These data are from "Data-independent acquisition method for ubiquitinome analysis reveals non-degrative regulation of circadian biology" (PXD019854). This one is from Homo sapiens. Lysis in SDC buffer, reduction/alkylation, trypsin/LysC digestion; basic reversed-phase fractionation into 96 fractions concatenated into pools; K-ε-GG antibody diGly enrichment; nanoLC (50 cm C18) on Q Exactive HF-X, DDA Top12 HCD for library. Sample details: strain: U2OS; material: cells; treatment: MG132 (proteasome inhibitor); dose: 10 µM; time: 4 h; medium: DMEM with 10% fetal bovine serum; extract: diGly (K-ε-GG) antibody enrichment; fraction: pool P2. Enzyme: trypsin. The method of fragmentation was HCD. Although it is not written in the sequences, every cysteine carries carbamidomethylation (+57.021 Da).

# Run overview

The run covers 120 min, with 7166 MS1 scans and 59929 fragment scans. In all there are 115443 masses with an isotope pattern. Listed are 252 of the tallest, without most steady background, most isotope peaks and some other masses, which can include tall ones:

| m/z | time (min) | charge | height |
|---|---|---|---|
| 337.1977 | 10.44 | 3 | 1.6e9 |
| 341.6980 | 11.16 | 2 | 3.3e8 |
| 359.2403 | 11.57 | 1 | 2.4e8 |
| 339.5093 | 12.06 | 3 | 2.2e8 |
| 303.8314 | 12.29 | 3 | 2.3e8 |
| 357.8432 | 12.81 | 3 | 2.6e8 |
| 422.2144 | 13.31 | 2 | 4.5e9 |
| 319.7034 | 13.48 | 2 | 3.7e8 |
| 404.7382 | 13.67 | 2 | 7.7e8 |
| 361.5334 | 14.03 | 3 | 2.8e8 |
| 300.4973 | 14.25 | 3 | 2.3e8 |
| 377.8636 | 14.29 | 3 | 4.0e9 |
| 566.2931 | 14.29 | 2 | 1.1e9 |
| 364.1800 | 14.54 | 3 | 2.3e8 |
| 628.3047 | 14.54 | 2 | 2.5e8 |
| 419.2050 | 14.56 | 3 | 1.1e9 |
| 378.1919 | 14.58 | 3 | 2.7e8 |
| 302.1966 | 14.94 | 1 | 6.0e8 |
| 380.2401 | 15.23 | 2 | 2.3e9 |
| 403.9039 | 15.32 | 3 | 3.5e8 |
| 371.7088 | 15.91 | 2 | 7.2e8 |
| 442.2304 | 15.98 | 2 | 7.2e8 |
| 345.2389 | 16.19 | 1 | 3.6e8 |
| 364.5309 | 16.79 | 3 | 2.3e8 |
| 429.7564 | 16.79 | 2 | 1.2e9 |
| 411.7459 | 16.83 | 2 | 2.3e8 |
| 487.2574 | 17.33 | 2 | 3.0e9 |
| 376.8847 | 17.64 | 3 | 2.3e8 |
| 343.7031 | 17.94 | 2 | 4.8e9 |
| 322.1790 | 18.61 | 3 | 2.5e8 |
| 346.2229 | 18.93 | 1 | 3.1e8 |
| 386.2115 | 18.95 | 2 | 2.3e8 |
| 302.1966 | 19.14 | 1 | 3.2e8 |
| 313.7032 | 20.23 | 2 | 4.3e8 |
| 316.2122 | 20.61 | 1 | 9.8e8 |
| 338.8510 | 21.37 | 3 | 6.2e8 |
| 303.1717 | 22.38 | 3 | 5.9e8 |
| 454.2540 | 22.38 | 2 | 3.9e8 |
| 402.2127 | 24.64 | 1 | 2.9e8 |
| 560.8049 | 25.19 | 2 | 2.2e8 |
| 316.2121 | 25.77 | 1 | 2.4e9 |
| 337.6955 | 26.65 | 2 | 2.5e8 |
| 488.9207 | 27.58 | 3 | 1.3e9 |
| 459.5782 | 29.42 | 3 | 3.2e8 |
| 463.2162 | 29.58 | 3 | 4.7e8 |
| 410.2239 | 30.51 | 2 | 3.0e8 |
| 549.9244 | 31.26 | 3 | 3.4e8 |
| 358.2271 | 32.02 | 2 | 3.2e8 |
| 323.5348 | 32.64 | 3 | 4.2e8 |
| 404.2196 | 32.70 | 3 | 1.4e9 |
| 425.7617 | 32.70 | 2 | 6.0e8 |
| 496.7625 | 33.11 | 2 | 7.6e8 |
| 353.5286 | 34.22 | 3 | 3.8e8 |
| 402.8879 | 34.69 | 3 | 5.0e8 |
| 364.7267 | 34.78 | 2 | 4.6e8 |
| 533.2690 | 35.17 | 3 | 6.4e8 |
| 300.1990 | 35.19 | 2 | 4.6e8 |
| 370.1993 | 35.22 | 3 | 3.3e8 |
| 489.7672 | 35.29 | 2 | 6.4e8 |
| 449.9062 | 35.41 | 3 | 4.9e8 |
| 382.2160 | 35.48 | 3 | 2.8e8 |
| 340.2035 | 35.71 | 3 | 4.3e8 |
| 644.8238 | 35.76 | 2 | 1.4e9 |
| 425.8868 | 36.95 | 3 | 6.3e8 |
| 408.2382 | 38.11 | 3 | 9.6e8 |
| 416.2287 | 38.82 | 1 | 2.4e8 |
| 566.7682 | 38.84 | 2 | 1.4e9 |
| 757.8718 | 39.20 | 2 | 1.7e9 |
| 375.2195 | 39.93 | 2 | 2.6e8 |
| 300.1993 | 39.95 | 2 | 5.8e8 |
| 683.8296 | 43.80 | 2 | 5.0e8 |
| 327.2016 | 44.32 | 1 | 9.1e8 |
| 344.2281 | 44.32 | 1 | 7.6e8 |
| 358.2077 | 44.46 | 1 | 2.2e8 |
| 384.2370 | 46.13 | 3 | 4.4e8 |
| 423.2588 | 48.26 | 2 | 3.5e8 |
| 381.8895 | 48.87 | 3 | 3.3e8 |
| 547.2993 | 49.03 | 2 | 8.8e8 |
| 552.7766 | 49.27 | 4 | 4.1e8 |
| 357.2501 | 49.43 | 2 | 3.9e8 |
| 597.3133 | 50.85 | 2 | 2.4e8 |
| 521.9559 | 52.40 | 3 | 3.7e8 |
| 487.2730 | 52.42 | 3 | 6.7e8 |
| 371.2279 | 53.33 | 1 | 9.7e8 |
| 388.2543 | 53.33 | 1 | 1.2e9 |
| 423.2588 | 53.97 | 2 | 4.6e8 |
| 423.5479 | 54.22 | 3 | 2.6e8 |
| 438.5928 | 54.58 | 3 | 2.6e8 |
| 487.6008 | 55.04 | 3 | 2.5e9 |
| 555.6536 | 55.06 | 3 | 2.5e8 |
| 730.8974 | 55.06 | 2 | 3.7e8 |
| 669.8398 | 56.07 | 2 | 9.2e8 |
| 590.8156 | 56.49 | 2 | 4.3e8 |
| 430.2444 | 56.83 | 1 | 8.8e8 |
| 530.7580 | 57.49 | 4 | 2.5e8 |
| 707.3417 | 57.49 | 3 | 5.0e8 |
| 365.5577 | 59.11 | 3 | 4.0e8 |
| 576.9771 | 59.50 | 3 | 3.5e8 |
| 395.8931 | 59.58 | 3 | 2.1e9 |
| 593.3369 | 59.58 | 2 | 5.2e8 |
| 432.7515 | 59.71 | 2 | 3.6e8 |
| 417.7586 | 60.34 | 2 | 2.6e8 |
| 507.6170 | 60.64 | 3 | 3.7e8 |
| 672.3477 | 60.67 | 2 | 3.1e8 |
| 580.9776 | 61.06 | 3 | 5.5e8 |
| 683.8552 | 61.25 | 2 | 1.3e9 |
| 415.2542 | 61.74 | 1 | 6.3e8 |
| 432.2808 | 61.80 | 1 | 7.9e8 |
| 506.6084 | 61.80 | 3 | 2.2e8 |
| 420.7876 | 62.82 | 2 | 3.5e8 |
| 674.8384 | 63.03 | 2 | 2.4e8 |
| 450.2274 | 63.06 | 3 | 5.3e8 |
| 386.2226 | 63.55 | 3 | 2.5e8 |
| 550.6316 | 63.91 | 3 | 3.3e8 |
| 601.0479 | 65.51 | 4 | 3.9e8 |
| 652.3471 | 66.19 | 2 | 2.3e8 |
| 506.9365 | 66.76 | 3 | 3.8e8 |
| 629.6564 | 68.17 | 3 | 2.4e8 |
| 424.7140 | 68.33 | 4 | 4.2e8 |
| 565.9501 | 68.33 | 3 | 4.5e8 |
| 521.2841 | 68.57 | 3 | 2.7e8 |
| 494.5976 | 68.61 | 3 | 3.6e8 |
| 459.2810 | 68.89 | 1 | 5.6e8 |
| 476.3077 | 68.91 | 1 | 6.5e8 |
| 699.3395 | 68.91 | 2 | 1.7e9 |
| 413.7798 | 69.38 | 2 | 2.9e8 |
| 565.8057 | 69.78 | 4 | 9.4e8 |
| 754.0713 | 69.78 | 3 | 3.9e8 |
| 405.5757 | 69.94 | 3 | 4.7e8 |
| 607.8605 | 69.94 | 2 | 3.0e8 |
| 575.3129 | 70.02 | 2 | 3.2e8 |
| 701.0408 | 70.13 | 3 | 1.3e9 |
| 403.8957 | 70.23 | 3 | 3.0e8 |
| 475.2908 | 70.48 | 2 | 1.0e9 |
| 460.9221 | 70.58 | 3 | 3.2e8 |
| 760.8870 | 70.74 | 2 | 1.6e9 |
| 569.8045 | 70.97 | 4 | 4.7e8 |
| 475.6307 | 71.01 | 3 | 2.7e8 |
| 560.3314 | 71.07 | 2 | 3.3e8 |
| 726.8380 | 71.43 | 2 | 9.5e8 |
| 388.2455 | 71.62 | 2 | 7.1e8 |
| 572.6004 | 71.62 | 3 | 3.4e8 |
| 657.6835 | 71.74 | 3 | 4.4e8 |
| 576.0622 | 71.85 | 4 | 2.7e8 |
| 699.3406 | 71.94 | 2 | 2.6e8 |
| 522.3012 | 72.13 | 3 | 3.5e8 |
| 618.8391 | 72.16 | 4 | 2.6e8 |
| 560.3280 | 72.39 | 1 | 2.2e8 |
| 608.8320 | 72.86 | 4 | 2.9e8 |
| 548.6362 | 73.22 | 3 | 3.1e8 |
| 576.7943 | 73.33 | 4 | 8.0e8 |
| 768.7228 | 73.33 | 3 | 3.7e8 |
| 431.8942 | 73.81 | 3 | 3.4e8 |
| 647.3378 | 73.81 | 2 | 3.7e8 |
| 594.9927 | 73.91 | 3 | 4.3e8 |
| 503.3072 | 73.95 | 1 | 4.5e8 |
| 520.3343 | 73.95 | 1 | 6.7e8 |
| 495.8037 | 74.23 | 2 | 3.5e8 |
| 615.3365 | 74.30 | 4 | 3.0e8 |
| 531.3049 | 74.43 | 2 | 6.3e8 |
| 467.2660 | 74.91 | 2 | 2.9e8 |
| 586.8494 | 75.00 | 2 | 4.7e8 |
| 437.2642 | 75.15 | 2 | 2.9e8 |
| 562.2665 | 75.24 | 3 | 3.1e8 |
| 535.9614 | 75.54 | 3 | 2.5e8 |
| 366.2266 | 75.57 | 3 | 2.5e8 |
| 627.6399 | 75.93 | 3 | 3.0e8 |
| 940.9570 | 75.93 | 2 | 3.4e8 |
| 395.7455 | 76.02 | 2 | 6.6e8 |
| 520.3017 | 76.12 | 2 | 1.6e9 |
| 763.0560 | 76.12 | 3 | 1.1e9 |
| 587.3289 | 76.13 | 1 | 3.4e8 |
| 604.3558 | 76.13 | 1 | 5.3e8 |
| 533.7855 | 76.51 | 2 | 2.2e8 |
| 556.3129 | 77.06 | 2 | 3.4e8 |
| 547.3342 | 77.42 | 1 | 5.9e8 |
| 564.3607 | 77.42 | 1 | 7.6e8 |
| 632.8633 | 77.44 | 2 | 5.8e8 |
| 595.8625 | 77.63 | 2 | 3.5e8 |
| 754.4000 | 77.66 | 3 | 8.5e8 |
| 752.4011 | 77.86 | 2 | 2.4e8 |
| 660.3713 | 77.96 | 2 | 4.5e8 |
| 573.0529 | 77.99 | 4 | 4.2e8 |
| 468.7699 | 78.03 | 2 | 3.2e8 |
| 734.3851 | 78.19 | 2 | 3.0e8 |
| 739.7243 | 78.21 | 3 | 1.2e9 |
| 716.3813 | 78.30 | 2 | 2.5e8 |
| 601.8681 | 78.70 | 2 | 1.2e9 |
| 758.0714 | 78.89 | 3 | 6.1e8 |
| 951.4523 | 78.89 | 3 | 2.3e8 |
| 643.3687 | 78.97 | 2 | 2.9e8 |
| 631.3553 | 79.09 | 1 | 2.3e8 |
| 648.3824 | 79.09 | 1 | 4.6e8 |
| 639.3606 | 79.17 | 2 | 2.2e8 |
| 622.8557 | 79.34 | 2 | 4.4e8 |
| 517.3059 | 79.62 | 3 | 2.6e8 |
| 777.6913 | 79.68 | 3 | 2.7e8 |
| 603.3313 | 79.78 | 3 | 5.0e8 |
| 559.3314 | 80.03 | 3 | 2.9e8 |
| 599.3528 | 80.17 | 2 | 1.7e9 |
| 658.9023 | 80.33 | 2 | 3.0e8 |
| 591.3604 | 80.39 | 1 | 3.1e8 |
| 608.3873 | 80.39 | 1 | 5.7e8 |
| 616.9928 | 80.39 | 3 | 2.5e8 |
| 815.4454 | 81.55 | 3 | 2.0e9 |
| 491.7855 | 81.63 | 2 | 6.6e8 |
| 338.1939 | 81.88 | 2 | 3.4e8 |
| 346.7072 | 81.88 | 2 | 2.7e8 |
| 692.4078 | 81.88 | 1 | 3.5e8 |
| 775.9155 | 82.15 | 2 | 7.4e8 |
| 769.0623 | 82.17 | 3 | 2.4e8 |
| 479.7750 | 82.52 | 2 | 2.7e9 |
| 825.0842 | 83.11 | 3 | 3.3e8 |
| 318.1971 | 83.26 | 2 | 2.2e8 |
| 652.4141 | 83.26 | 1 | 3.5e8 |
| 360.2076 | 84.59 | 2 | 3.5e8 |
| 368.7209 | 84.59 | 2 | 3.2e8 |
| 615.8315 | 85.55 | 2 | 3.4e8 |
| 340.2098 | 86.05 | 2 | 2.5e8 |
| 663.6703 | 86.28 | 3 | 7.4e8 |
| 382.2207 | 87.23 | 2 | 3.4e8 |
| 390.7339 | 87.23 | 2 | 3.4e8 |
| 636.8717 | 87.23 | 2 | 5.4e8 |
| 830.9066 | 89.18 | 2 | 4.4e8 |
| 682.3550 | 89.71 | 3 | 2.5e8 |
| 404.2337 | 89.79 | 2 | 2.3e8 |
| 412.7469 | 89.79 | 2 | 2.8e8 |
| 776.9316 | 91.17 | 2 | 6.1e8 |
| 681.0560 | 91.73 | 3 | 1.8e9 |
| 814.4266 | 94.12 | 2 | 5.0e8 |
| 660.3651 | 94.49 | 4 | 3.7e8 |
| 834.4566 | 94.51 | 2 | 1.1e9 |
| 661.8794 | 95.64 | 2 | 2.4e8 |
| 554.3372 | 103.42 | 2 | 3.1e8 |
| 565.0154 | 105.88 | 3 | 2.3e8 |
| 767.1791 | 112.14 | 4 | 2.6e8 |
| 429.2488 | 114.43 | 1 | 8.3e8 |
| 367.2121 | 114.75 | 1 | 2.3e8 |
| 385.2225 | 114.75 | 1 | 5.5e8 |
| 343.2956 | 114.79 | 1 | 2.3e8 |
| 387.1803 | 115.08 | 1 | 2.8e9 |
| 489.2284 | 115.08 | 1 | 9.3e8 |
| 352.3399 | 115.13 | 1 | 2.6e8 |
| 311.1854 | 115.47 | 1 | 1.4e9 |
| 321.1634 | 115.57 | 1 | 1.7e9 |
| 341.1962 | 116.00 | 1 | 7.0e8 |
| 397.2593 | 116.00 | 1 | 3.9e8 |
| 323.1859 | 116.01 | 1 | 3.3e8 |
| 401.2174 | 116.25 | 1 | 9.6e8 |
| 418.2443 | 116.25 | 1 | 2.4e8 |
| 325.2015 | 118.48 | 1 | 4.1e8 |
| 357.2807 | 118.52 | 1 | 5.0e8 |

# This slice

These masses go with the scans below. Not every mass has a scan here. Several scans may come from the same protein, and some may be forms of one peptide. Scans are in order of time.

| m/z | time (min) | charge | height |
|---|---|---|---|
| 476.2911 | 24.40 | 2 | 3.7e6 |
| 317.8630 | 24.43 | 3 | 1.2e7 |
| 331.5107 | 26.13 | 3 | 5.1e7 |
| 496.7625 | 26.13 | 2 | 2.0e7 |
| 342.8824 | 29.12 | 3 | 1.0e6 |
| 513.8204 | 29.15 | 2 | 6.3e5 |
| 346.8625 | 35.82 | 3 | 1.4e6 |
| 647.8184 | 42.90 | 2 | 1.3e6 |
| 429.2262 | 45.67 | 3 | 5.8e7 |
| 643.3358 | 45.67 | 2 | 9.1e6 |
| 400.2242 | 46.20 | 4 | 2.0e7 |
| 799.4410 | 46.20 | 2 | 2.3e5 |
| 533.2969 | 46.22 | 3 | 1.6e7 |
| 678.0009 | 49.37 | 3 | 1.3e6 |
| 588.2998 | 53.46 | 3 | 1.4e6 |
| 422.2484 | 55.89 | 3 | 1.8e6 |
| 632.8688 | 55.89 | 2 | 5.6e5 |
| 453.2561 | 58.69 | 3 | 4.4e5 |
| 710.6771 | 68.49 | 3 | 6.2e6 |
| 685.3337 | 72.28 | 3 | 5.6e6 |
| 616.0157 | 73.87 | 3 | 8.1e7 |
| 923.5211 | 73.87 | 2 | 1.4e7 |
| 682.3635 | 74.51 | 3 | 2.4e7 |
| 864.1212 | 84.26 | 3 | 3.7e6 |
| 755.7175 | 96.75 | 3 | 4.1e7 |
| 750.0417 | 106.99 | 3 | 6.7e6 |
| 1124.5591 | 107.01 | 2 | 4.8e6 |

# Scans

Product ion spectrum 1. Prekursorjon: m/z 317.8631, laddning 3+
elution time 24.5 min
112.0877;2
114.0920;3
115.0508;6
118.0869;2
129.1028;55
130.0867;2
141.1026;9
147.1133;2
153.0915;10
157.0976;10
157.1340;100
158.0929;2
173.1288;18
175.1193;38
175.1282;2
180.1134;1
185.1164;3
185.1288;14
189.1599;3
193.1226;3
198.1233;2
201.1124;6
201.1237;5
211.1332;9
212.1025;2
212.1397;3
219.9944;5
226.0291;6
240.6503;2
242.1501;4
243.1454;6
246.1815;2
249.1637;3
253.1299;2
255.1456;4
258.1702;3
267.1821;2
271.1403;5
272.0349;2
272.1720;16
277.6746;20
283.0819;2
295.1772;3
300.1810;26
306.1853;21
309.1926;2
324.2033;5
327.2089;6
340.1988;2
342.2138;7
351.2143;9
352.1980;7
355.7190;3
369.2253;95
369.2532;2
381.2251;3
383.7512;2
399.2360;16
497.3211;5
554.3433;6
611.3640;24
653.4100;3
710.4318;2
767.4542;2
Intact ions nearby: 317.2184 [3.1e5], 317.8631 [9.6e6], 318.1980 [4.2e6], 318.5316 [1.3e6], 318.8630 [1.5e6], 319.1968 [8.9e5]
Peak identities: 112.09 = Imm-R-NH3 | 129.10 = GV-CO internal | 157.10 = GV internal | 157.13 = a2 | 158.09 = y1-NH3 | 175.12 = y1 | 185.12 = y3++ | 185.13 = b2 | 242.15 = b3 | 255.15 = y2-NH3 | 272.17 = y2 | 306.19 = y4++ | 340.20 = K[GG]P internal | 342.21 = VK[GG] internal | 351.21 = y3-H2O | 352.20 = y3-NH3 | 355.72 = y5++ | 369.23 = y3 | 399.24 = GVK[GG] internal | 611.36 = y4 | 710.43 = y5 | 767.45 = y6
Potential peptides:
* AIGVK[GG]PPR [confident, 99%]
From: Transitional endoplasmic reticulum ATPase (VCP, P55072)

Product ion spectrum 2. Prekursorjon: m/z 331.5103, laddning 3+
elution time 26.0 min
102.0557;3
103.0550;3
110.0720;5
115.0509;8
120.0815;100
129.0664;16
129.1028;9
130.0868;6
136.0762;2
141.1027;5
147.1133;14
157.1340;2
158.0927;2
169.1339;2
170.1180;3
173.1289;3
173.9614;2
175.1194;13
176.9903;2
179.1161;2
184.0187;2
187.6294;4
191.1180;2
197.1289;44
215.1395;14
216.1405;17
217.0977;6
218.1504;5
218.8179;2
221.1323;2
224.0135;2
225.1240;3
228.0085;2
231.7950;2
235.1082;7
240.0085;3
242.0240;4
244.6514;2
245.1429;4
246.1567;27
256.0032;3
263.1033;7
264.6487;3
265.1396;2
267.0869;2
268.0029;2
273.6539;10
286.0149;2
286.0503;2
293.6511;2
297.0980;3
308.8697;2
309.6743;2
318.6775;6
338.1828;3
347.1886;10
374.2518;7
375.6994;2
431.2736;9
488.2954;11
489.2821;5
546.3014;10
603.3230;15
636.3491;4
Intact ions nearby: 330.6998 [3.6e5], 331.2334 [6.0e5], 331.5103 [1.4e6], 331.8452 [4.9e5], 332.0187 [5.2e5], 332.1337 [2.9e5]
Peak identities: 102.06 = a1 | 120.08 = Imm-F | 158.09 = y1-NH3 | 175.12 = y1 | 215.14 = a2 | 225.12 = b2-H2O | 235.11 = FD-CO internal | 244.65 = y3++ | 246.16 = y2 | 263.10 = FD internal | 293.65 = y4-NH3++ | 375.70 = y5++ | 488.30 = y3 | 603.32 = y4
Potential peptides:
* EIFDK[GG]AR [confident, 99%]
From: Transitional endoplasmic reticulum ATPase (VCP, P55072)

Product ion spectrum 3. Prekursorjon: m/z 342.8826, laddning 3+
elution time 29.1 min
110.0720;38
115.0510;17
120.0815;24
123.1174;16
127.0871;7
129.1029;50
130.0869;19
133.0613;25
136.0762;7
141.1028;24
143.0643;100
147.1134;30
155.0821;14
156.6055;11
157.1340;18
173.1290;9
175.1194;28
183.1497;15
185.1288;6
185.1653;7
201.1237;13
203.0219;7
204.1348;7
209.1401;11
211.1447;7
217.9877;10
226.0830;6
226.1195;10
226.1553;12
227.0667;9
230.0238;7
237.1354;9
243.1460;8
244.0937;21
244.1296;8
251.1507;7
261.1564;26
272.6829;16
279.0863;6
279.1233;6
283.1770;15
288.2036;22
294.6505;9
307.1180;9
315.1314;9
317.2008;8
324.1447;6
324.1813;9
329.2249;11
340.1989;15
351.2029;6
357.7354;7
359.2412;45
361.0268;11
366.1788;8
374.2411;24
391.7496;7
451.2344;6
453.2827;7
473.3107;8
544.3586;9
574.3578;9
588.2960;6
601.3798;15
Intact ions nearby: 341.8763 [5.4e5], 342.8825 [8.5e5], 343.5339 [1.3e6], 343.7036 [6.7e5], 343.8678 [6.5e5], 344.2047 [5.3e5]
Peak identities: 129.10 = y1-H2O | 130.09 = y1-NH3 | 147.11 = y1 | 243.15 = y2-H2O | 244.13 = y2-NH3 | 261.16 = y2 | 340.20 = b2 | 374.24 = y3 | 453.28 = b3 | 473.31 = y4 | 574.36 = y5
Potential peptides:
* K[GG]PLTVLNK [confident, 99%]
From: Serine/threonine-protein kinase PLK1 (PLK1, P53350)

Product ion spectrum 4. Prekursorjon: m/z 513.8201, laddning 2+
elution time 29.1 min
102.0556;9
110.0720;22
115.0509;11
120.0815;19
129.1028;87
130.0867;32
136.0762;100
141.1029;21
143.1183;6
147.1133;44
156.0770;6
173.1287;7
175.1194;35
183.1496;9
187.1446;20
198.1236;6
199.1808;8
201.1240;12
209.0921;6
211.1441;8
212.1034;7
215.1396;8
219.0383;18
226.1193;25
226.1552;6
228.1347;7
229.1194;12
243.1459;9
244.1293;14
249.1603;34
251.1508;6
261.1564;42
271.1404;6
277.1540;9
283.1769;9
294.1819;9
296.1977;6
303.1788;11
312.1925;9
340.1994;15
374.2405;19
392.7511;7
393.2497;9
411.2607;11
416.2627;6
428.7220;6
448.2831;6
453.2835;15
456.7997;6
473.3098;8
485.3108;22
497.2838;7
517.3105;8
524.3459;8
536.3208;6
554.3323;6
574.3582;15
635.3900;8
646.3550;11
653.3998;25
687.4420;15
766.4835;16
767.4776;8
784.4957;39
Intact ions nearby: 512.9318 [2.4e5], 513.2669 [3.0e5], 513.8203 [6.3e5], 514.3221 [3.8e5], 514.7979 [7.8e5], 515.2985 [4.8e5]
Same neutral mass as scan 3, at another charge and at about the same time. Recurring here: scan 3's b2, b3, y1, y2, y3, y4 and y5.
Peak identities: 129.10 = y1-H2O | 130.09 = y1-NH3 | 147.11 = y1 | 243.15 = y2-H2O | 244.13 = y2-NH3 | 261.16 = y2 | 294.18 = PLT-H2O internal | 312.19 = PLT internal | 340.20 = b2 | 374.24 = y3 | 392.75 = y7++ | 411.26 = PLTV internal | 453.28 = b3 | 473.31 = y4 | 524.35 = PLTVL internal | 536.32 = b4-H2O | 554.33 = b4 | 574.36 = y5 | 635.39 = b5-H2O | 653.40 = b5 | 687.44 = y6 | 766.48 = b6 | 784.50 = y7
Potential peptides:
* K[GG]PLTVLNK [confident, 99%]
From: Serine/threonine-protein kinase PLK1 (PLK1, P53350)

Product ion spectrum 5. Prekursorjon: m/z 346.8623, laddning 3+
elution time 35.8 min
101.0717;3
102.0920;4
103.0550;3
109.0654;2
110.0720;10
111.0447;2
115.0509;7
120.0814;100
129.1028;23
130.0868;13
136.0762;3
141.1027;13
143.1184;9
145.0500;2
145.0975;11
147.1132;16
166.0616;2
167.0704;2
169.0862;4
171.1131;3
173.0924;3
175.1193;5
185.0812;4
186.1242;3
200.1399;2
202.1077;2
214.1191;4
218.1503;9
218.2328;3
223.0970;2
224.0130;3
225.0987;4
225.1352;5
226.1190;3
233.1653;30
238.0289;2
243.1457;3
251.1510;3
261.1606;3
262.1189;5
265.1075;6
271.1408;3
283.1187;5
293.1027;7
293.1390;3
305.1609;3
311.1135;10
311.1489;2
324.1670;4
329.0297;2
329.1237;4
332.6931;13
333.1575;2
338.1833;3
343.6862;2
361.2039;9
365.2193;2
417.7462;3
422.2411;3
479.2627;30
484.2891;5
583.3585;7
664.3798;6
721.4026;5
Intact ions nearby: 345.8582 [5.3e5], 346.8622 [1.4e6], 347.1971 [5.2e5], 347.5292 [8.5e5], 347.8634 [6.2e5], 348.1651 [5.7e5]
Peak identities: 115.05 = GG internal | 120.08 = Imm-F | 129.10 = y1-H2O | 130.09 = y1-NH3 | 143.12 = LG-CO internal | 147.11 = y1 | 171.11 = LG internal | 200.14 = y2-H2O | 218.15 = y2 | 233.17 = a2 | 261.16 = b2 | 262.12 = GGF internal | 333.16 = GGFA internal | 361.20 = y6++ | 365.22 = y3 | 422.24 = y4 | 479.26 = y5 | 721.40 = y6
Potential peptides:
* FLGK[GG]GGFAK [confident, 99%]
From: Serine/threonine-protein kinase PLK1 (PLK1, P53350)

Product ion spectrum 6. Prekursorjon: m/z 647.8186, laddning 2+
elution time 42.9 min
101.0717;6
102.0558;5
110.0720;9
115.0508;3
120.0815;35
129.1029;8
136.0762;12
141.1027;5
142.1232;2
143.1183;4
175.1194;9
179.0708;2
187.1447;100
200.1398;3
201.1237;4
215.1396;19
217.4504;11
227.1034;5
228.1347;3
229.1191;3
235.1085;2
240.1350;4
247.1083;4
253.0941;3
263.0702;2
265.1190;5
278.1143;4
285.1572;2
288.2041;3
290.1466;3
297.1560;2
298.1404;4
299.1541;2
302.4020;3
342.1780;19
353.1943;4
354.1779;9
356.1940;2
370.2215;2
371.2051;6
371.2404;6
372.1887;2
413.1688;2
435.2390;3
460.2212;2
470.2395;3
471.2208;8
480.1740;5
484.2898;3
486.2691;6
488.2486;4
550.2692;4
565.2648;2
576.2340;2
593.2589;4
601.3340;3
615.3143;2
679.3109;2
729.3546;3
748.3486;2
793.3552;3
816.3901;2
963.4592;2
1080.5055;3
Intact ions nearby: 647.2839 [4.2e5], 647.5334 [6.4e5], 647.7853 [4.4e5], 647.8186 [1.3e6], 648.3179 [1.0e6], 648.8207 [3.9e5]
Peak identities: -
Potential peptides: none found

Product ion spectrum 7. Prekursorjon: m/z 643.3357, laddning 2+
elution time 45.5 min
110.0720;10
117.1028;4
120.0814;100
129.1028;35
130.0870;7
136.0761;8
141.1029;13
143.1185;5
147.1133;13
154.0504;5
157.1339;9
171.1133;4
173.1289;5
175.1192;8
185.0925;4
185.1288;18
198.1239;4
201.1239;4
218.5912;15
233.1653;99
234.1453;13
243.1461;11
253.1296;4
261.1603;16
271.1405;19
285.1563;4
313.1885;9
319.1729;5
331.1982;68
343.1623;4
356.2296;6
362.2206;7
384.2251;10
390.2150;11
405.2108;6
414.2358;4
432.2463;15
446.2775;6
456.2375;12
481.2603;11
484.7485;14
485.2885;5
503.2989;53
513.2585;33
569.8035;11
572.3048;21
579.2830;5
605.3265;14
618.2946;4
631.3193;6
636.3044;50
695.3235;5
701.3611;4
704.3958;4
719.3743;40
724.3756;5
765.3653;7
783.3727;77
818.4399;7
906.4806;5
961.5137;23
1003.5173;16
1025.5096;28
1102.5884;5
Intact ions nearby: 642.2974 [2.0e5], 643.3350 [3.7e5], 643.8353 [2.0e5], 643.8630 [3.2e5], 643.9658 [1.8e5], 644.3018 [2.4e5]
Peak identities: 120.08 = Imm-F | 129.10 = y1-H2O | 130.09 = y1-NH3 | 147.11 = y1 | 185.09 = PS internal | 233.17 = a2 | 234.15 = y2 | 261.16 = b2 | 313.19 = y3-H2O | 331.20 = y3 | 356.23 = LK[GG] internal | 362.22 = K[GG]F-CO internal | 390.22 = K[GG]F internal | 414.24 = y4-H2O | 432.25 = y4 | 481.26 = y8-CH4SO++ | 485.29 = b3-H2O | 503.30 = b3 | 513.26 = y8++ | 569.80 = y9++ | 572.30 = y6-CH4SO | 579.28 = y5 | 618.29 = y6-H2O | 636.30 = y6 | 719.37 = y7-CH4SO | 765.37 = y7-H2O | 783.37 = y7 | 961.51 = y8-CH4SO | 1025.51 = y8
Potential peptides:
* FLK[GG]FGM[Oxidation]TPSK [confident, 99%]
From: Transitional endoplasmic reticulum ATPase (VCP, P55072)

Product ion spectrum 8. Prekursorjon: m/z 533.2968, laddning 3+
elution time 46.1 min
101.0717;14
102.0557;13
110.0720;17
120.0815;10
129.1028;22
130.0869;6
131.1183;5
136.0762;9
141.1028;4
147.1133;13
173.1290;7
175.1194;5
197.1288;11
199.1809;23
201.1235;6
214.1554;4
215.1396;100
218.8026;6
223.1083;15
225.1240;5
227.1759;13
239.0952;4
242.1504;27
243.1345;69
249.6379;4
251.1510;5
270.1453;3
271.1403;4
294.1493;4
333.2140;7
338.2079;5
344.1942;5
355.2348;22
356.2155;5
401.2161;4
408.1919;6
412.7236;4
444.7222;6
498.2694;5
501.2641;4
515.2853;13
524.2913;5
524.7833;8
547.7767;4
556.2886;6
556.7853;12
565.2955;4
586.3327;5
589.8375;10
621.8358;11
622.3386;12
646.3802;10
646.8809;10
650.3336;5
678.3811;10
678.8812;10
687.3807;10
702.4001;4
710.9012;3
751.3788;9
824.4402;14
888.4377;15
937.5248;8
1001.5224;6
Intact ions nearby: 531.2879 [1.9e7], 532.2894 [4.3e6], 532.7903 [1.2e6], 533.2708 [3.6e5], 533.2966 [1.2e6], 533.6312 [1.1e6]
Peak identities: 101.07 = Imm-Q | 102.06 = Imm-E | 110.07 = Imm-H | 129.10 = y1-H2O | 130.09 = y1-NH3 | 147.11 = y1 | 199.18 = IL-CO internal | 214.16 = LQ-CO internal | 215.14 = a2 | 225.12 = b2-H2O | 227.18 = IL internal | 242.15 = LQ internal | 243.13 = b2 | 251.15 = IH internal | 294.15 = y2 | 338.21 = b3-H2O | 344.19 = y3-CH4SO | 355.23 = ILQ internal | 356.22 = b3 | 408.19 = y3 | 412.72 = y6-CH4SO++ | 444.72 = y6++ | 501.26 = y7++ | 556.29 = y8-H2O++ | 556.79 = y8-NH3++ | 565.30 = y8++ | 586.33 = y4-CH4SO | 589.84 = y9-CH4SO++ | 621.84 = y9++ | 622.34 = y9++ isotope | 646.38 = y10-CH4SO++ | 646.88 = y10-CH4SO++ isotope | 650.33 = y4 | 678.38 = y10++ | 678.88 = y10++ isotope | 687.38 = y5-CH4SO | 751.38 = y5 | 824.44 = y6-CH4SO | 888.44 = y6 | 937.52 = y7-CH4SO | 1001.52 = y7
Potential peptides:
* LEILQIHTK[GG]NM[Oxidation]K [confident, 99%]
From: Transitional endoplasmic reticulum ATPase (VCP, P55072)

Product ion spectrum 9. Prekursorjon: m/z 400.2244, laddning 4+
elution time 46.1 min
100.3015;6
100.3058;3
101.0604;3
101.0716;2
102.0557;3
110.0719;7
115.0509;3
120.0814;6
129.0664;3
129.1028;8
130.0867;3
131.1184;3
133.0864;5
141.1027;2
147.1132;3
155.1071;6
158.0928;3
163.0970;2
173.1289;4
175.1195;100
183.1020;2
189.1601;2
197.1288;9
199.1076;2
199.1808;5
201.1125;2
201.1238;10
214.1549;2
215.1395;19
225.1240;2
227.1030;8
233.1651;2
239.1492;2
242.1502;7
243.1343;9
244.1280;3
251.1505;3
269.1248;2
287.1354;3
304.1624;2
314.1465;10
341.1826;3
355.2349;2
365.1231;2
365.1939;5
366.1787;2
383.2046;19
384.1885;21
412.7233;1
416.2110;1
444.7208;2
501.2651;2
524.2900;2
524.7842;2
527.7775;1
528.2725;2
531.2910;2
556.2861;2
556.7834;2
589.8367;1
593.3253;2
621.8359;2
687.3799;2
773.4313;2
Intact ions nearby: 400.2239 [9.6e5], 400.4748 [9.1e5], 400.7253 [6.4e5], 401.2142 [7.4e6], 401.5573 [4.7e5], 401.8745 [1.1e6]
The same neutral mass as scan 8, at another charge and at about the same time. The peaks in common include that scan's b2, y1, y6++, y7++ and y9++.
Peak identities: 101.07 = Imm-Q | 102.06 = Imm-E | 110.07 = Imm-H | 129.10 = y1-H2O | 130.09 = y1-NH3 | 147.11 = y1 | 215.14 = a2 | 225.12 = b2-H2O | 243.13 = b2 | 412.72 = y6-CH4SO++ | 444.72 = y6++ | 501.27 = y7++ | 556.29 = y8-H2O++ | 556.78 = y8-NH3++ | 589.84 = y9-CH4SO++ | 621.84 = y9++ | 687.38 = y5-CH4SO
Potential peptides:
* LEILQIHTK[GG]NM[Oxidation]K [fairly confident, 90%]
From: Transitional endoplasmic reticulum ATPase (VCP, P55072)

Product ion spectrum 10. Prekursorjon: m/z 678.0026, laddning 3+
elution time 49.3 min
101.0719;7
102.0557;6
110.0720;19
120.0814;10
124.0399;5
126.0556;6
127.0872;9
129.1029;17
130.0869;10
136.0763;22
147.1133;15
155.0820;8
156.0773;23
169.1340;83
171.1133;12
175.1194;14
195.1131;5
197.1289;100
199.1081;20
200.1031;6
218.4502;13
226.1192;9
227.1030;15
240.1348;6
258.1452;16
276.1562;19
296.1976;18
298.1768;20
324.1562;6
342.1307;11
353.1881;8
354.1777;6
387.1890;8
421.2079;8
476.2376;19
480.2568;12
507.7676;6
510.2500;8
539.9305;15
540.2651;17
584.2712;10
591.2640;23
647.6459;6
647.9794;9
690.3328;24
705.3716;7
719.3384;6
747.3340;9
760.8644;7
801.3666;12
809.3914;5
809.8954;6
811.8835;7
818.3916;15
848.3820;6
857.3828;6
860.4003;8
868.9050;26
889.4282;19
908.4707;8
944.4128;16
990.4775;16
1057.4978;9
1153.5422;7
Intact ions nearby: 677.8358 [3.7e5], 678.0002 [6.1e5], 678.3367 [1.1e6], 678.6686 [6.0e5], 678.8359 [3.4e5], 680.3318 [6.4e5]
Peak identities: 101.07 = Imm-Q | 102.06 = Imm-E | 129.10 = y1-H2O | 130.09 = y1-NH3 | 136.08 = Imm-Y | 147.11 = y1 | 169.13 = a2 | 197.13 = b2 | 199.11 = PE-CO internal | 200.10 = AQ internal | 227.10 = PE internal | 258.15 = y2-H2O | 276.16 = y2 | 296.20 = b3 | 342.13 = PED internal | 387.19 = y3-H2O | 476.24 = y4 | 584.27 = PEDK[GG] internal | 591.26 = y5 | 690.33 = y6 | 747.33 = PEDK[GG]Y internal | 801.37 = y7-NH3 | 818.39 = y7 | 848.38 = PEDK[GG]YT internal | 868.91 = y14++ | 889.43 = y8 | 990.48 = y9 | 1153.54 = y10
Potential peptides:
* VPVPEDK[GG]YTAQVDAEEK [confident, 99%]
From: ATP synthase peripheral stalk subunit d, mitochondrial (ATP5PD, O75947)

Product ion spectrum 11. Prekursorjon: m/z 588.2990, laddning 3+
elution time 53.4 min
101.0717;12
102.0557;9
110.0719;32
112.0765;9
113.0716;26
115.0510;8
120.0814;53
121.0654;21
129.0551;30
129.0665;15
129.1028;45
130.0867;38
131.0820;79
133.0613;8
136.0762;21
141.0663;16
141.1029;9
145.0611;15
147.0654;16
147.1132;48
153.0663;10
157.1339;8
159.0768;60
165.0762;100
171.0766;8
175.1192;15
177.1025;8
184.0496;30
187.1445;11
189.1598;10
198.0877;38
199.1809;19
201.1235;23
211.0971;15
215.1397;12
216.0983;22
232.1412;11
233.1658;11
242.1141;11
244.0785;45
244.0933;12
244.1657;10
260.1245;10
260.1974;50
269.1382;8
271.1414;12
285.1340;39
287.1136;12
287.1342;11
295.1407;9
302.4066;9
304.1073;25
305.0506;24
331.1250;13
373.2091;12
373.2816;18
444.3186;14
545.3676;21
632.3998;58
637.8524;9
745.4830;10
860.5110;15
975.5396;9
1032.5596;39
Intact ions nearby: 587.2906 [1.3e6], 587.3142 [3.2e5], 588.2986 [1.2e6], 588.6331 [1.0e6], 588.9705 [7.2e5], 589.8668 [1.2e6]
Peak identities: 129.10 = y1-H2O | 130.09 = y1-NH3 | 131.08 = a2 | 141.07 = b2-H2O | 147.11 = y1 | 159.08 = b2 | 187.14 = y3++ | 198.09 = b3-H2O | 216.10 = b3 | 242.11 = STA-H2O internal | 244.09 = GAD internal | 260.12 = STA internal | 260.20 = y2 | 287.13 = b4 | 331.13 = SGAD internal | 373.21 = LSTA internal | 373.28 = y3 | 444.32 = y4 | 545.37 = y5 | 632.40 = y6 | 637.85 = y11++ | 745.48 = y7 | 860.51 = y8 | 975.54 = y9 | 1032.56 = y10
Potential peptides:
* ASGADSK[GG]GDDLSTAILK [confident, 99%]
From: Transitional endoplasmic reticulum ATPase (VCP, P55072)

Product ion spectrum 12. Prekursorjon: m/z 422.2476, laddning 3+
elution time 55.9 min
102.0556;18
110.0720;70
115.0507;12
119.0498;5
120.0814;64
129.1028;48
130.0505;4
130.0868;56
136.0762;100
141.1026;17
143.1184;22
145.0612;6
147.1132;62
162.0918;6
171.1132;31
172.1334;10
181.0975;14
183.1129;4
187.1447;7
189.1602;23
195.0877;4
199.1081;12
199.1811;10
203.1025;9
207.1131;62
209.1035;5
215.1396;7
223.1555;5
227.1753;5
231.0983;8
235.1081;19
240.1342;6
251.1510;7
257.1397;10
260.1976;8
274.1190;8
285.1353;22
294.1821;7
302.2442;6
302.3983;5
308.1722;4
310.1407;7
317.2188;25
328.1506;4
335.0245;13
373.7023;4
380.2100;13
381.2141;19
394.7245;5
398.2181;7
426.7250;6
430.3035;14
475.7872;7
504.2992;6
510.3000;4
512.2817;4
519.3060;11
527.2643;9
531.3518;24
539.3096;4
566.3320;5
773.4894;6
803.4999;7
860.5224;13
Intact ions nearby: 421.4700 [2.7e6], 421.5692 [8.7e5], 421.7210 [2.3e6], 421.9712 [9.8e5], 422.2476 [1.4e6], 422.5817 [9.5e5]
Peak identities: 120.08 = Imm-F | 129.10 = y1-H2O | 130.09 = y1-NH3 | 143.12 = a2 | 147.11 = y1 | 171.11 = b2 | 240.13 = b3-H2O | 260.20 = y2 | 317.22 = y3 | 430.30 = y4 | 504.30 = y8++ | 531.35 = y5 | 773.49 = y6 | 860.52 = y7
Potential peptides:
* LGSFSK[GG]TLGIK [confident, 99%]
From: OTU domain-containing protein 7A (OTUD7A, Q8TE49)

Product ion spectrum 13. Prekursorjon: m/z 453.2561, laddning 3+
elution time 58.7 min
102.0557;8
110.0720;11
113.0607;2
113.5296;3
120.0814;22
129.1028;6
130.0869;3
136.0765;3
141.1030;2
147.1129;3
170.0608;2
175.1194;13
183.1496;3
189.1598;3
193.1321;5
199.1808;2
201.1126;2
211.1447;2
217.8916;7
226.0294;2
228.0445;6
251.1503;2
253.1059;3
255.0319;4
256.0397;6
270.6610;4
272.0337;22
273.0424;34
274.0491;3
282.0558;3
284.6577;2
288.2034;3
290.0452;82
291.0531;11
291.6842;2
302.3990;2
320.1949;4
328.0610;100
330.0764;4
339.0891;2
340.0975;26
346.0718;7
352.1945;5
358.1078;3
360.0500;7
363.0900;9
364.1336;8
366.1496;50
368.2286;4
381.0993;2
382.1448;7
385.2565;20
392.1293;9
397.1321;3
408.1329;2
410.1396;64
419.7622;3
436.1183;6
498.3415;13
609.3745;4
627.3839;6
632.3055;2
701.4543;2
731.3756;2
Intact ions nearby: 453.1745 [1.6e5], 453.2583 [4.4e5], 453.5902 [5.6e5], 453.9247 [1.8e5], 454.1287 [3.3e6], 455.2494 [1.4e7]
Peak identities: 102.06 = Imm-E | 175.12 = y1 | 193.13 = y3++ | 288.20 = y2 | 368.23 = y3-NH3 | 385.26 = y3 | 498.34 = y4 | 609.37 = y5-H2O | 627.38 = y5 | 632.31 = b4 | 731.38 = b5
Potential peptides:
* IK[GG]EM[Oxidation]VELPLR [fairly confident, 85%]
From: Transitional endoplasmic reticulum ATPase (VCP, P55072)

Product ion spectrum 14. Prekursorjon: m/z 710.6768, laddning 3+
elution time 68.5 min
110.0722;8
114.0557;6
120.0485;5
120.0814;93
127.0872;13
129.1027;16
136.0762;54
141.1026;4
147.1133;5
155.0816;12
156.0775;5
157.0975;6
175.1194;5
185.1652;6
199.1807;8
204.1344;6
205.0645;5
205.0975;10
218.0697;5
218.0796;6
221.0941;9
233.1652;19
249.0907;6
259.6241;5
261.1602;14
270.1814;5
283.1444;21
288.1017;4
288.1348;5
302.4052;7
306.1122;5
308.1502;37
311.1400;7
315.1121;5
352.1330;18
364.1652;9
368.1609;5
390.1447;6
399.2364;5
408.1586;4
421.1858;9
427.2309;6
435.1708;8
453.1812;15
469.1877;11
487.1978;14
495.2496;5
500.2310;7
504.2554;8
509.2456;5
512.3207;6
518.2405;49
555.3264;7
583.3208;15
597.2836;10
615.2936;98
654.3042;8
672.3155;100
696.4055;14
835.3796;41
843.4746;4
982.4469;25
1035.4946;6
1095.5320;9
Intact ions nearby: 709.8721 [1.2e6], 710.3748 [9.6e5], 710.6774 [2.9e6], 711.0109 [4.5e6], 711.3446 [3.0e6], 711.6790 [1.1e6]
Peak identities: 120.08 = Imm-F | 127.09 = GP-CO internal | 129.10 = y1-H2O | 136.08 = Imm-Y | 147.11 = y1 | 155.08 = GP internal | 157.10 = GV internal | 204.13 = y2 | 205.06 = GM[Oxidation] internal | 205.10 = b2 | 221.09 = YG internal | 233.17 = LF-CO internal | 249.09 = M[Oxidation]T internal | 259.62 = y5++ | 261.16 = LF internal | 270.18 = GVL internal | 283.14 = FY-CO internal | 288.10 = GM[Oxidation]T-H2O internal | 288.13 = b3-CH4SO | 306.11 = GM[Oxidation]T internal | 308.15 = y6++ | 311.14 = FY internal | 315.11 = PGC internal | 352.13 = b3 | 364.17 = y3 | 368.16 = FYG internal | 399.24 = K[GG]GV internal | 421.19 = y4 | 427.23 = PSK[GG] internal | 435.17 = b4-H2O | 453.18 = b4 | 469.19 = PPGCG internal | 509.25 = b9-H2O++ | 512.32 = K[GG]GVL internal | 518.24 = y5 | 583.32 = PSK[GG]GV internal | 615.29 = y6 | 672.32 = y7 | 696.41 = PSK[GG]GVL internal | 835.38 = y8 | 982.45 = y9 | 1035.49 = b9 | 1095.53 = y10
Potential peptides:
* FGM[Oxidation]TPSK[GG]GVLFYGPPGCGK [confident, 99%]
From: Transitional endoplasmic reticulum ATPase (VCP, P55072)

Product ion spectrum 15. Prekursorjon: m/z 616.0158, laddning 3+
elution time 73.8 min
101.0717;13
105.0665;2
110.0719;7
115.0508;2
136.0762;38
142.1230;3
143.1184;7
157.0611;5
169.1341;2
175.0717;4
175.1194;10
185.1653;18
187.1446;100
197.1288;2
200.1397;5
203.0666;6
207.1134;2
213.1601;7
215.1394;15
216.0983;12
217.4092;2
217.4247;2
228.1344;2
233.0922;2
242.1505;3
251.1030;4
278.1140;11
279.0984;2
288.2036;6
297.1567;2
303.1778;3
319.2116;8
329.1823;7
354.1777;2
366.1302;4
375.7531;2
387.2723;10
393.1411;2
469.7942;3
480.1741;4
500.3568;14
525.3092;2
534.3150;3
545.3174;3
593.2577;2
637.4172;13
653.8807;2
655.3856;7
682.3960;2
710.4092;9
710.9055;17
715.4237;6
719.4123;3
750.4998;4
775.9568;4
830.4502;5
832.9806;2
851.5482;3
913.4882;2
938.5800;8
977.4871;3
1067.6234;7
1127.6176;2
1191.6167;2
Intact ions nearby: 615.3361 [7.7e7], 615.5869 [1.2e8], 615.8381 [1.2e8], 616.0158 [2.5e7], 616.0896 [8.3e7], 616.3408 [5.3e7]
Peak identities: 101.07 = Imm-Q | 175.12 = y1 | 185.17 = a2 | 213.16 = b2 | 303.18 = y2 | 545.32 = y3 | 715.42 = y5 | 830.45 = y6 | 913.49 = y7-CH4SO | 977.49 = y7 | 1127.62 = y9-CH4SO | 1191.62 = y9
Potential peptides:
* IVSQLLTLM[Oxidation]DGLK[GG]QR isolated at M+1 [fairly confident, 90%]
From: Transitional endoplasmic reticulum ATPase (VCP, P55072)

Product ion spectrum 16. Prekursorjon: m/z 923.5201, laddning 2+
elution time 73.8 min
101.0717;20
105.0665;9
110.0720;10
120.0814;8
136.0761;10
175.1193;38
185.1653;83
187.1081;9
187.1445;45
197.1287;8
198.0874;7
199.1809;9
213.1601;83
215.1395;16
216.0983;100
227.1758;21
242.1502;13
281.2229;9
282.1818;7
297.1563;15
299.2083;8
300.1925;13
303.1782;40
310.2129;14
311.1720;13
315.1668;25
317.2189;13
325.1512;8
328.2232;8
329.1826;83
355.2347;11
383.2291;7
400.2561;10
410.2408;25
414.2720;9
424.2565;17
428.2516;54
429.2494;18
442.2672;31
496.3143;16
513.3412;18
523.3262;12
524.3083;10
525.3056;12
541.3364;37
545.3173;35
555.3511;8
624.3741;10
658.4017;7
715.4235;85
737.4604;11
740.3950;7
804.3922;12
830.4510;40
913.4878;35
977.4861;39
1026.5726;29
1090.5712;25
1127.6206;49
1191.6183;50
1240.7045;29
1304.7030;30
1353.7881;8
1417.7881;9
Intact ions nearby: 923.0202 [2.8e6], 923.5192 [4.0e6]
Peak identities: 101.07 = Imm-Q | 175.12 = y1 | 185.17 = a2 | 187.11 = VS internal | 187.14 = LT-CO internal | 197.13 = LT-H2O internal | 198.09 = SQ-H2O internal | 199.18 = LL-CO internal | 213.16 = b2 | 215.14 = LT internal | 216.10 = SQ internal | 227.18 = LL internal | 242.15 = QL internal | 282.18 = b3-H2O | 297.16 = VSQ-H2O internal | 300.19 = b3 | 303.18 = y2 | 310.21 = LLT-H2O internal | 311.17 = SQL-H2O internal | 315.17 = VSQ internal | 328.22 = LLT internal | 329.18 = SQL internal | 355.23 = QLL internal | 400.26 = a4 | 410.24 = b4-H2O | 428.25 = b4 | 442.27 = SQLL internal | 513.34 = a5 | 523.33 = b5-H2O | 524.31 = b5-NH3 | 541.34 = b5 | 545.32 = y3 | 658.40 = y4 | 715.42 = y5 | 737.46 = b7-H2O | 830.45 = y6 | 913.49 = y7-CH4SO | 977.49 = y7 | 1026.57 = y8-CH4SO | 1090.57 = y8 | 1127.62 = y9-CH4SO | 1191.62 = y9 | 1240.70 = y10-CH4SO | 1304.70 = y10 | 1353.79 = y11-CH4SO | 1417.79 = y11
Potential peptides:
* IVSQLLTLM[Oxidation]DGLK[GG]QR isolated at M+1 [confident, 99%]
From: Transitional endoplasmic reticulum ATPase (VCP, P55072)

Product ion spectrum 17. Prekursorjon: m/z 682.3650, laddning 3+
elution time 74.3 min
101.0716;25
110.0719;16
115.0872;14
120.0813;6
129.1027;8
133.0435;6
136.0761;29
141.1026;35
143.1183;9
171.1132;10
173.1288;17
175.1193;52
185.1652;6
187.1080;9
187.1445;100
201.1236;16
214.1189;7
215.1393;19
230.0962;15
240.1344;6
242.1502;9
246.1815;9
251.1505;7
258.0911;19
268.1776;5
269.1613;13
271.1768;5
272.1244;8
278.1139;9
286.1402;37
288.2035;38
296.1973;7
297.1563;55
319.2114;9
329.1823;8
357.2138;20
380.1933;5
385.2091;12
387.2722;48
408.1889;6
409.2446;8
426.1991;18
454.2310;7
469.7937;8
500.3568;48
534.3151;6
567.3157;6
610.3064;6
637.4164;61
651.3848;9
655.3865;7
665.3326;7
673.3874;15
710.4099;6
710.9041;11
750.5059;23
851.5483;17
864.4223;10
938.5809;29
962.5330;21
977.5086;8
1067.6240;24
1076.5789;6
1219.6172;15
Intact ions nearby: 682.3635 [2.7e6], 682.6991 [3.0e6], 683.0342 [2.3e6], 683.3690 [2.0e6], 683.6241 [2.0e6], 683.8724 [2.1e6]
Peak identities: 101.07 = Imm-Q | 133.04 = Imm-C(cam) | 136.08 = Imm-Y | 143.12 = a2 | 171.11 = b2 | 175.12 = y1 | 286.14 = b3 | 357.21 = a4 | 385.21 = b4 | 567.32 = b6-H2O | 610.31 = y10++ | 651.38 = y5 | 665.33 = y11-H2O++ | 962.53 = y8 | 1219.62 = y10
Potential peptides:
* LGDVISIQPCPDVKYGKR [leaning, 65%]
From: Transitional endoplasmic reticulum ATPase (VCP, P55072), if the peptide is right

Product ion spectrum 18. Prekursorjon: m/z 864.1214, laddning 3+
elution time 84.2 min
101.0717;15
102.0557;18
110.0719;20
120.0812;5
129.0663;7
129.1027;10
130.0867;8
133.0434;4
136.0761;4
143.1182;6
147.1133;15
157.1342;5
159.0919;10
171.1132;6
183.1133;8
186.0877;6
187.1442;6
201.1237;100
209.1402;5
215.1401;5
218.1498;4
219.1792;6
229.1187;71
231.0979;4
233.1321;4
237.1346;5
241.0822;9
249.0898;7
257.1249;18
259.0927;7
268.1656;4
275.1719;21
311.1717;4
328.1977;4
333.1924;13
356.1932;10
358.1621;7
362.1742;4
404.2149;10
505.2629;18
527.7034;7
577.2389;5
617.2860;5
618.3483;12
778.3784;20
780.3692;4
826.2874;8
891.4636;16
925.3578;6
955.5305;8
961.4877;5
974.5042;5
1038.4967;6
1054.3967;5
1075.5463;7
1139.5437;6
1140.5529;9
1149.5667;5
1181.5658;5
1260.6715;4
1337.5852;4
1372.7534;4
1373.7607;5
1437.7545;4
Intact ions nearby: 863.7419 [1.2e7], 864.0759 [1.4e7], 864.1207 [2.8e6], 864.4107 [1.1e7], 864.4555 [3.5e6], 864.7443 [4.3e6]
Peak identities: -
Potential peptides: none found
Part of the spectrum fits: VEEEDDAEHVLALTM[Oxidation]LCLTEGAK, 3+, precursor 863.74. Ions: 147.11 = y1 | 218.15 = y2 | 229.12 = b2 | 275.17 = y3 | 358.16 = b3 | 404.21 = y4 | 505.26 = y5 | 618.35 = y6 | 778.38 = y7 | 891.46 = y8 | 1038.50 = y9 | 1054.40 = b9 | 1139.54 = y10 | 1337.59 = b12

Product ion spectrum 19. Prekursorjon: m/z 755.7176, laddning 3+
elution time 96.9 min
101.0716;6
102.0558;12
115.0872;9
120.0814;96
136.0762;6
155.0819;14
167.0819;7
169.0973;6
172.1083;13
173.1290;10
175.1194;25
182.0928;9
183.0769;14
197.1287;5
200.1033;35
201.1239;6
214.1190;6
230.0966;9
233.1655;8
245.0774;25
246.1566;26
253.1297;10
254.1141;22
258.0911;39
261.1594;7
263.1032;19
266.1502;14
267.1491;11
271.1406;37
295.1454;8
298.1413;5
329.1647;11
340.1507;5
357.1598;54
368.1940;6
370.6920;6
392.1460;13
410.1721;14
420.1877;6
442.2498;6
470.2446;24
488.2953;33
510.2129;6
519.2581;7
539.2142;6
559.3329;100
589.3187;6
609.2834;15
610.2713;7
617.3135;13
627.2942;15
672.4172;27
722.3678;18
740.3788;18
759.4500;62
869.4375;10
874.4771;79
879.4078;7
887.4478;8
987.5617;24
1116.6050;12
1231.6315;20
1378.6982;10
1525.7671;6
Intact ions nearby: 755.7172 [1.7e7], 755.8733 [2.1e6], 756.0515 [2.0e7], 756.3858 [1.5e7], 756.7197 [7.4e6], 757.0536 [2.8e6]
Peak identities: 101.07 = a1 | 102.06 = Imm-E | 120.08 = Imm-F | 169.10 = AP internal | 172.11 = a2 | 173.13 = SI-CO internal | 175.12 = y1 | 182.09 = b2-H2O | 183.08 = b2-NH3 | 200.10 = b2 | 201.12 = SI internal | 230.10 = PC-CO internal | 233.17 = LF-CO internal | 245.08 = DE internal | 246.16 = y2 | 253.13 = b3-H2O | 254.11 = b3-NH3 | 258.09 = PC internal | 261.16 = LF internal | 263.10 = FD internal | 267.15 = FF-CO internal | 271.14 = b3 | 295.15 = FF internal | 357.16 = PCV internal | 368.19 = b4 | 392.15 = FDE internal | 410.17 = FFD internal | 470.24 = PCVL internal | 488.30 = y3 | 510.21 = b5-H2O | 539.21 = FFDE internal | 559.33 = y4 | 609.28 = b6-H2O | 610.27 = b6-NH3 | 617.31 = PCVLF internal | 627.29 = b6 | 672.42 = y5 | 722.37 = b7-H2O | 740.38 = b7 | 759.45 = y6 | 869.44 = b8-H2O | 874.48 = y7 | 887.45 = b8 | 987.56 = y8 | 1116.61 = y9 | 1231.63 = y10 | 1378.70 = y11 | 1525.77 = y12
Potential peptides:
* QAAPCVLFFDELDSIAK[GG]AR [confident, 99%]
From: Transitional endoplasmic reticulum ATPase (VCP, P55072)

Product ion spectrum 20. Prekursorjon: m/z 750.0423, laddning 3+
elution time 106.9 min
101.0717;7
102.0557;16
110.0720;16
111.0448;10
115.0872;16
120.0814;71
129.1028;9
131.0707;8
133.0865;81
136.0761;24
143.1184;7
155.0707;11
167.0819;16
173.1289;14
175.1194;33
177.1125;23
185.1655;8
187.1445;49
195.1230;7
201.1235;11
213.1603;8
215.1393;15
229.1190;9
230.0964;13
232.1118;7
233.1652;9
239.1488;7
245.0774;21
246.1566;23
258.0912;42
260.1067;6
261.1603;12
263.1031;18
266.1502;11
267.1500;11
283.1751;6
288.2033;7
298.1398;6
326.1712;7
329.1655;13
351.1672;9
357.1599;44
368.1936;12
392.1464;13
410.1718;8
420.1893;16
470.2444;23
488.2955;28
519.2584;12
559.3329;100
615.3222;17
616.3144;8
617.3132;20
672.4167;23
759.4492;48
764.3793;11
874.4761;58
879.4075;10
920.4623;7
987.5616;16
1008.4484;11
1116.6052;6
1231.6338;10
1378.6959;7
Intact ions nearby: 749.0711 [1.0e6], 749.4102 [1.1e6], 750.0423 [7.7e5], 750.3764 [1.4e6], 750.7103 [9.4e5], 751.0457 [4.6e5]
Compared with scan 19, the neutral mass is about 17.03 Da lighter. Recurring here: that scan's y4, y5, y6, y7, y8, y9, y10 and y11. Shifted by that mass: that scan's b4 to 351.17.
Peak identities: 101.07 = Imm-Q | 102.06 = Imm-E | 120.08 = Imm-F | 175.12 = y1 | 246.16 = y2 | 351.17 = b4 | 357.16 = PCV internal | 392.15 = FDE internal | 410.17 = FFD internal | 470.24 = PCVL internal | 488.30 = y3 | 559.33 = y4 | 616.31 = y10++ | 617.31 = PCVLF internal | 672.42 = y5 | 759.45 = y6 | 764.38 = PCVLFF internal | 874.48 = y7 | 987.56 = y8 | 1116.61 = y9 | 1231.63 = y10 | 1378.70 = y11
Potential peptides:
* [Gln->pyro-Glu]-QAAPCVLFFDELDSIAK[GG]AR [confident, 99%]
From: Transitional endoplasmic reticulum ATPase (VCP, P55072)

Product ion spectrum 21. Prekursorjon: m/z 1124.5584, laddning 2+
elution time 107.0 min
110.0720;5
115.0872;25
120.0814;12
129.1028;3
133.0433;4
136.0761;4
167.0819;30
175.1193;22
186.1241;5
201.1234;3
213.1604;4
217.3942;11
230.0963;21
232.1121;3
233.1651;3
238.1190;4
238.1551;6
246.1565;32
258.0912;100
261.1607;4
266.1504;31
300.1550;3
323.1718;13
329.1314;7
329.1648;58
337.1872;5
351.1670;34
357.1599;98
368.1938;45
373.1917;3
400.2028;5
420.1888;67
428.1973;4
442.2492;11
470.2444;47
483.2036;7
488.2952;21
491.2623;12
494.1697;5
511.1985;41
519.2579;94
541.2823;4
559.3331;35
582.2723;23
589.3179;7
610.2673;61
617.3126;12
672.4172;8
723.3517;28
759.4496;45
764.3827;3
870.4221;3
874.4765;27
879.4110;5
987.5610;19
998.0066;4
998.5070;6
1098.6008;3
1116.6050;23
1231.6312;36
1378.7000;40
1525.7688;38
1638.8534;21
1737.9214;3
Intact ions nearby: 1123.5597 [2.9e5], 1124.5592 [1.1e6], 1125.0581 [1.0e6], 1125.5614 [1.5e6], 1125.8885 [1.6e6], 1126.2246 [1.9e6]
Same neutral mass as scan 20, at another charge and at about the same time. Shared peaks include scan 20's y4, y5, y6, y7, y8, y9, y10 and y11.
Peak identities: 120.08 = Imm-F | 133.04 = Imm-C(cam) | 175.12 = y1 | 201.12 = SI internal | 213.16 = VL internal | 230.10 = PC-CO internal | 233.17 = LF-CO internal | 246.16 = y2 | 258.09 = PC internal | 261.16 = LF internal | 323.17 = a4 | 329.13 = APC internal | 351.17 = b4 | 357.16 = PCV internal | 373.19 = CVL internal | 428.20 = APCV internal | 470.24 = PCVL internal | 483.20 = a5 | 488.30 = y3 | 494.17 = b5-NH3 | 511.20 = b5 | 559.33 = y4 | 582.27 = a6 | 610.27 = b6 | 617.31 = PCVLF internal | 672.42 = y5 | 723.35 = b7 | 759.45 = y6 | 764.38 = PCVLFF internal | 870.42 = b8 | 874.48 = y7 | 987.56 = y8 | 998.01 = y16++ | 998.51 = y16++ isotope | 1098.60 = y9-H2O | 1116.61 = y9 | 1231.63 = y10 | 1378.70 = y11 | 1525.77 = y12 | 1638.85 = y13 | 1737.92 = y14
Potential peptides:
* [Gln->pyro-Glu]-QAAPCVLFFDELDSIAK[GG]AR [confident, 99%]
From: Transitional endoplasmic reticulum ATPase (VCP, P55072)

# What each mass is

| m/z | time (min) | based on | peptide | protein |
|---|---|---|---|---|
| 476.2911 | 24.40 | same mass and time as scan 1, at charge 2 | AIGVK[GG]PPR | VCP |
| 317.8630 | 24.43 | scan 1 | AIGVK[GG]PPR | VCP |
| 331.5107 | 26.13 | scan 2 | EIFDK[GG]AR | VCP |
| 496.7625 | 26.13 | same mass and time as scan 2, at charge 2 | EIFDK[GG]AR | VCP |
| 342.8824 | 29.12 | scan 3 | K[GG]PLTVLNK | PLK1 |
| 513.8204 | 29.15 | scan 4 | K[GG]PLTVLNK | PLK1 |
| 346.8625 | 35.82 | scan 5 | FLGK[GG]GGFAK | PLK1 |
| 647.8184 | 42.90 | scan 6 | unknown | - |
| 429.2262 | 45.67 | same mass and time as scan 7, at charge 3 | FLK[GG]FGM[Oxidation]TPSK | VCP |
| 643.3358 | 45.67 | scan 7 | FLK[GG]FGM[Oxidation]TPSK | VCP |
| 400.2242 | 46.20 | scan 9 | LEILQIHTK[GG]NM[Oxidation]K | VCP |
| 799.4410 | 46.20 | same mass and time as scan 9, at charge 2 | LEILQIHTK[GG]NM[Oxidation]K | VCP |
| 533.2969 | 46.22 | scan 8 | LEILQIHTK[GG]NM[Oxidation]K | VCP |
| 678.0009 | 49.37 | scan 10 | VPVPEDK[GG]YTAQVDAEEK | ATP5PD |
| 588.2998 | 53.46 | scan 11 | ASGADSK[GG]GDDLSTAILK | VCP |
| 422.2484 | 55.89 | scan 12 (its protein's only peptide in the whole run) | LGSFSK[GG]TLGIK | OTUD7A (rests on one peptide) |
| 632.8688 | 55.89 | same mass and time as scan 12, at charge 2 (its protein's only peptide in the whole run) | LGSFSK[GG]TLGIK | OTUD7A (rests on one peptide) |
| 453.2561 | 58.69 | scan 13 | IK[GG]EM[Oxidation]VELPLR | VCP |
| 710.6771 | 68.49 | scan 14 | FGM[Oxidation]TPSK[GG]GVLFYGPPGCGK | VCP |
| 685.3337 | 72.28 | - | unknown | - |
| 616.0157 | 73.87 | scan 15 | IVSQLLTLM[Oxidation]DGLK[GG]QR isolated at M+1 | VCP |
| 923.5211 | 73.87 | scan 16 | IVSQLLTLM[Oxidation]DGLK[GG]QR isolated at M+1 | VCP |
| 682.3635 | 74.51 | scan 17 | LGDVISIQPCPDVKYGKR (uncertain) | VCP, if the peptide is right |
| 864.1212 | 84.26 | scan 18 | unknown | - |
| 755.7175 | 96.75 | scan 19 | QAAPCVLFFDELDSIAK[GG]AR | VCP |
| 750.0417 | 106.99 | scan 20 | [Gln->pyro-Glu]-QAAPCVLFFDELDSIAK[GG]AR | VCP |
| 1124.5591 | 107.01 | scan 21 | [Gln->pyro-Glu]-QAAPCVLFFDELDSIAK[GG]AR | VCP |

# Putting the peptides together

- Scans 1, 2, 7, 8, 9, 11, 13, 14, 15, 16, 19, 20 and 21: 9 peptides of Transitional endoplasmic reticulum ATPase (VCP, P55072). These scans cover residues 2-18, 216-225, 232-239, 324-338, 378-389, 503-524 and 561-586 of its 806 residues. Scan 17 may belong here too.
- Scans 3, 4 and 5: 2 peptides of Serine/threonine-protein kinase PLK1 (PLK1, P53350). These scans cover residues 58-66 and 338-345 of its 603 residues.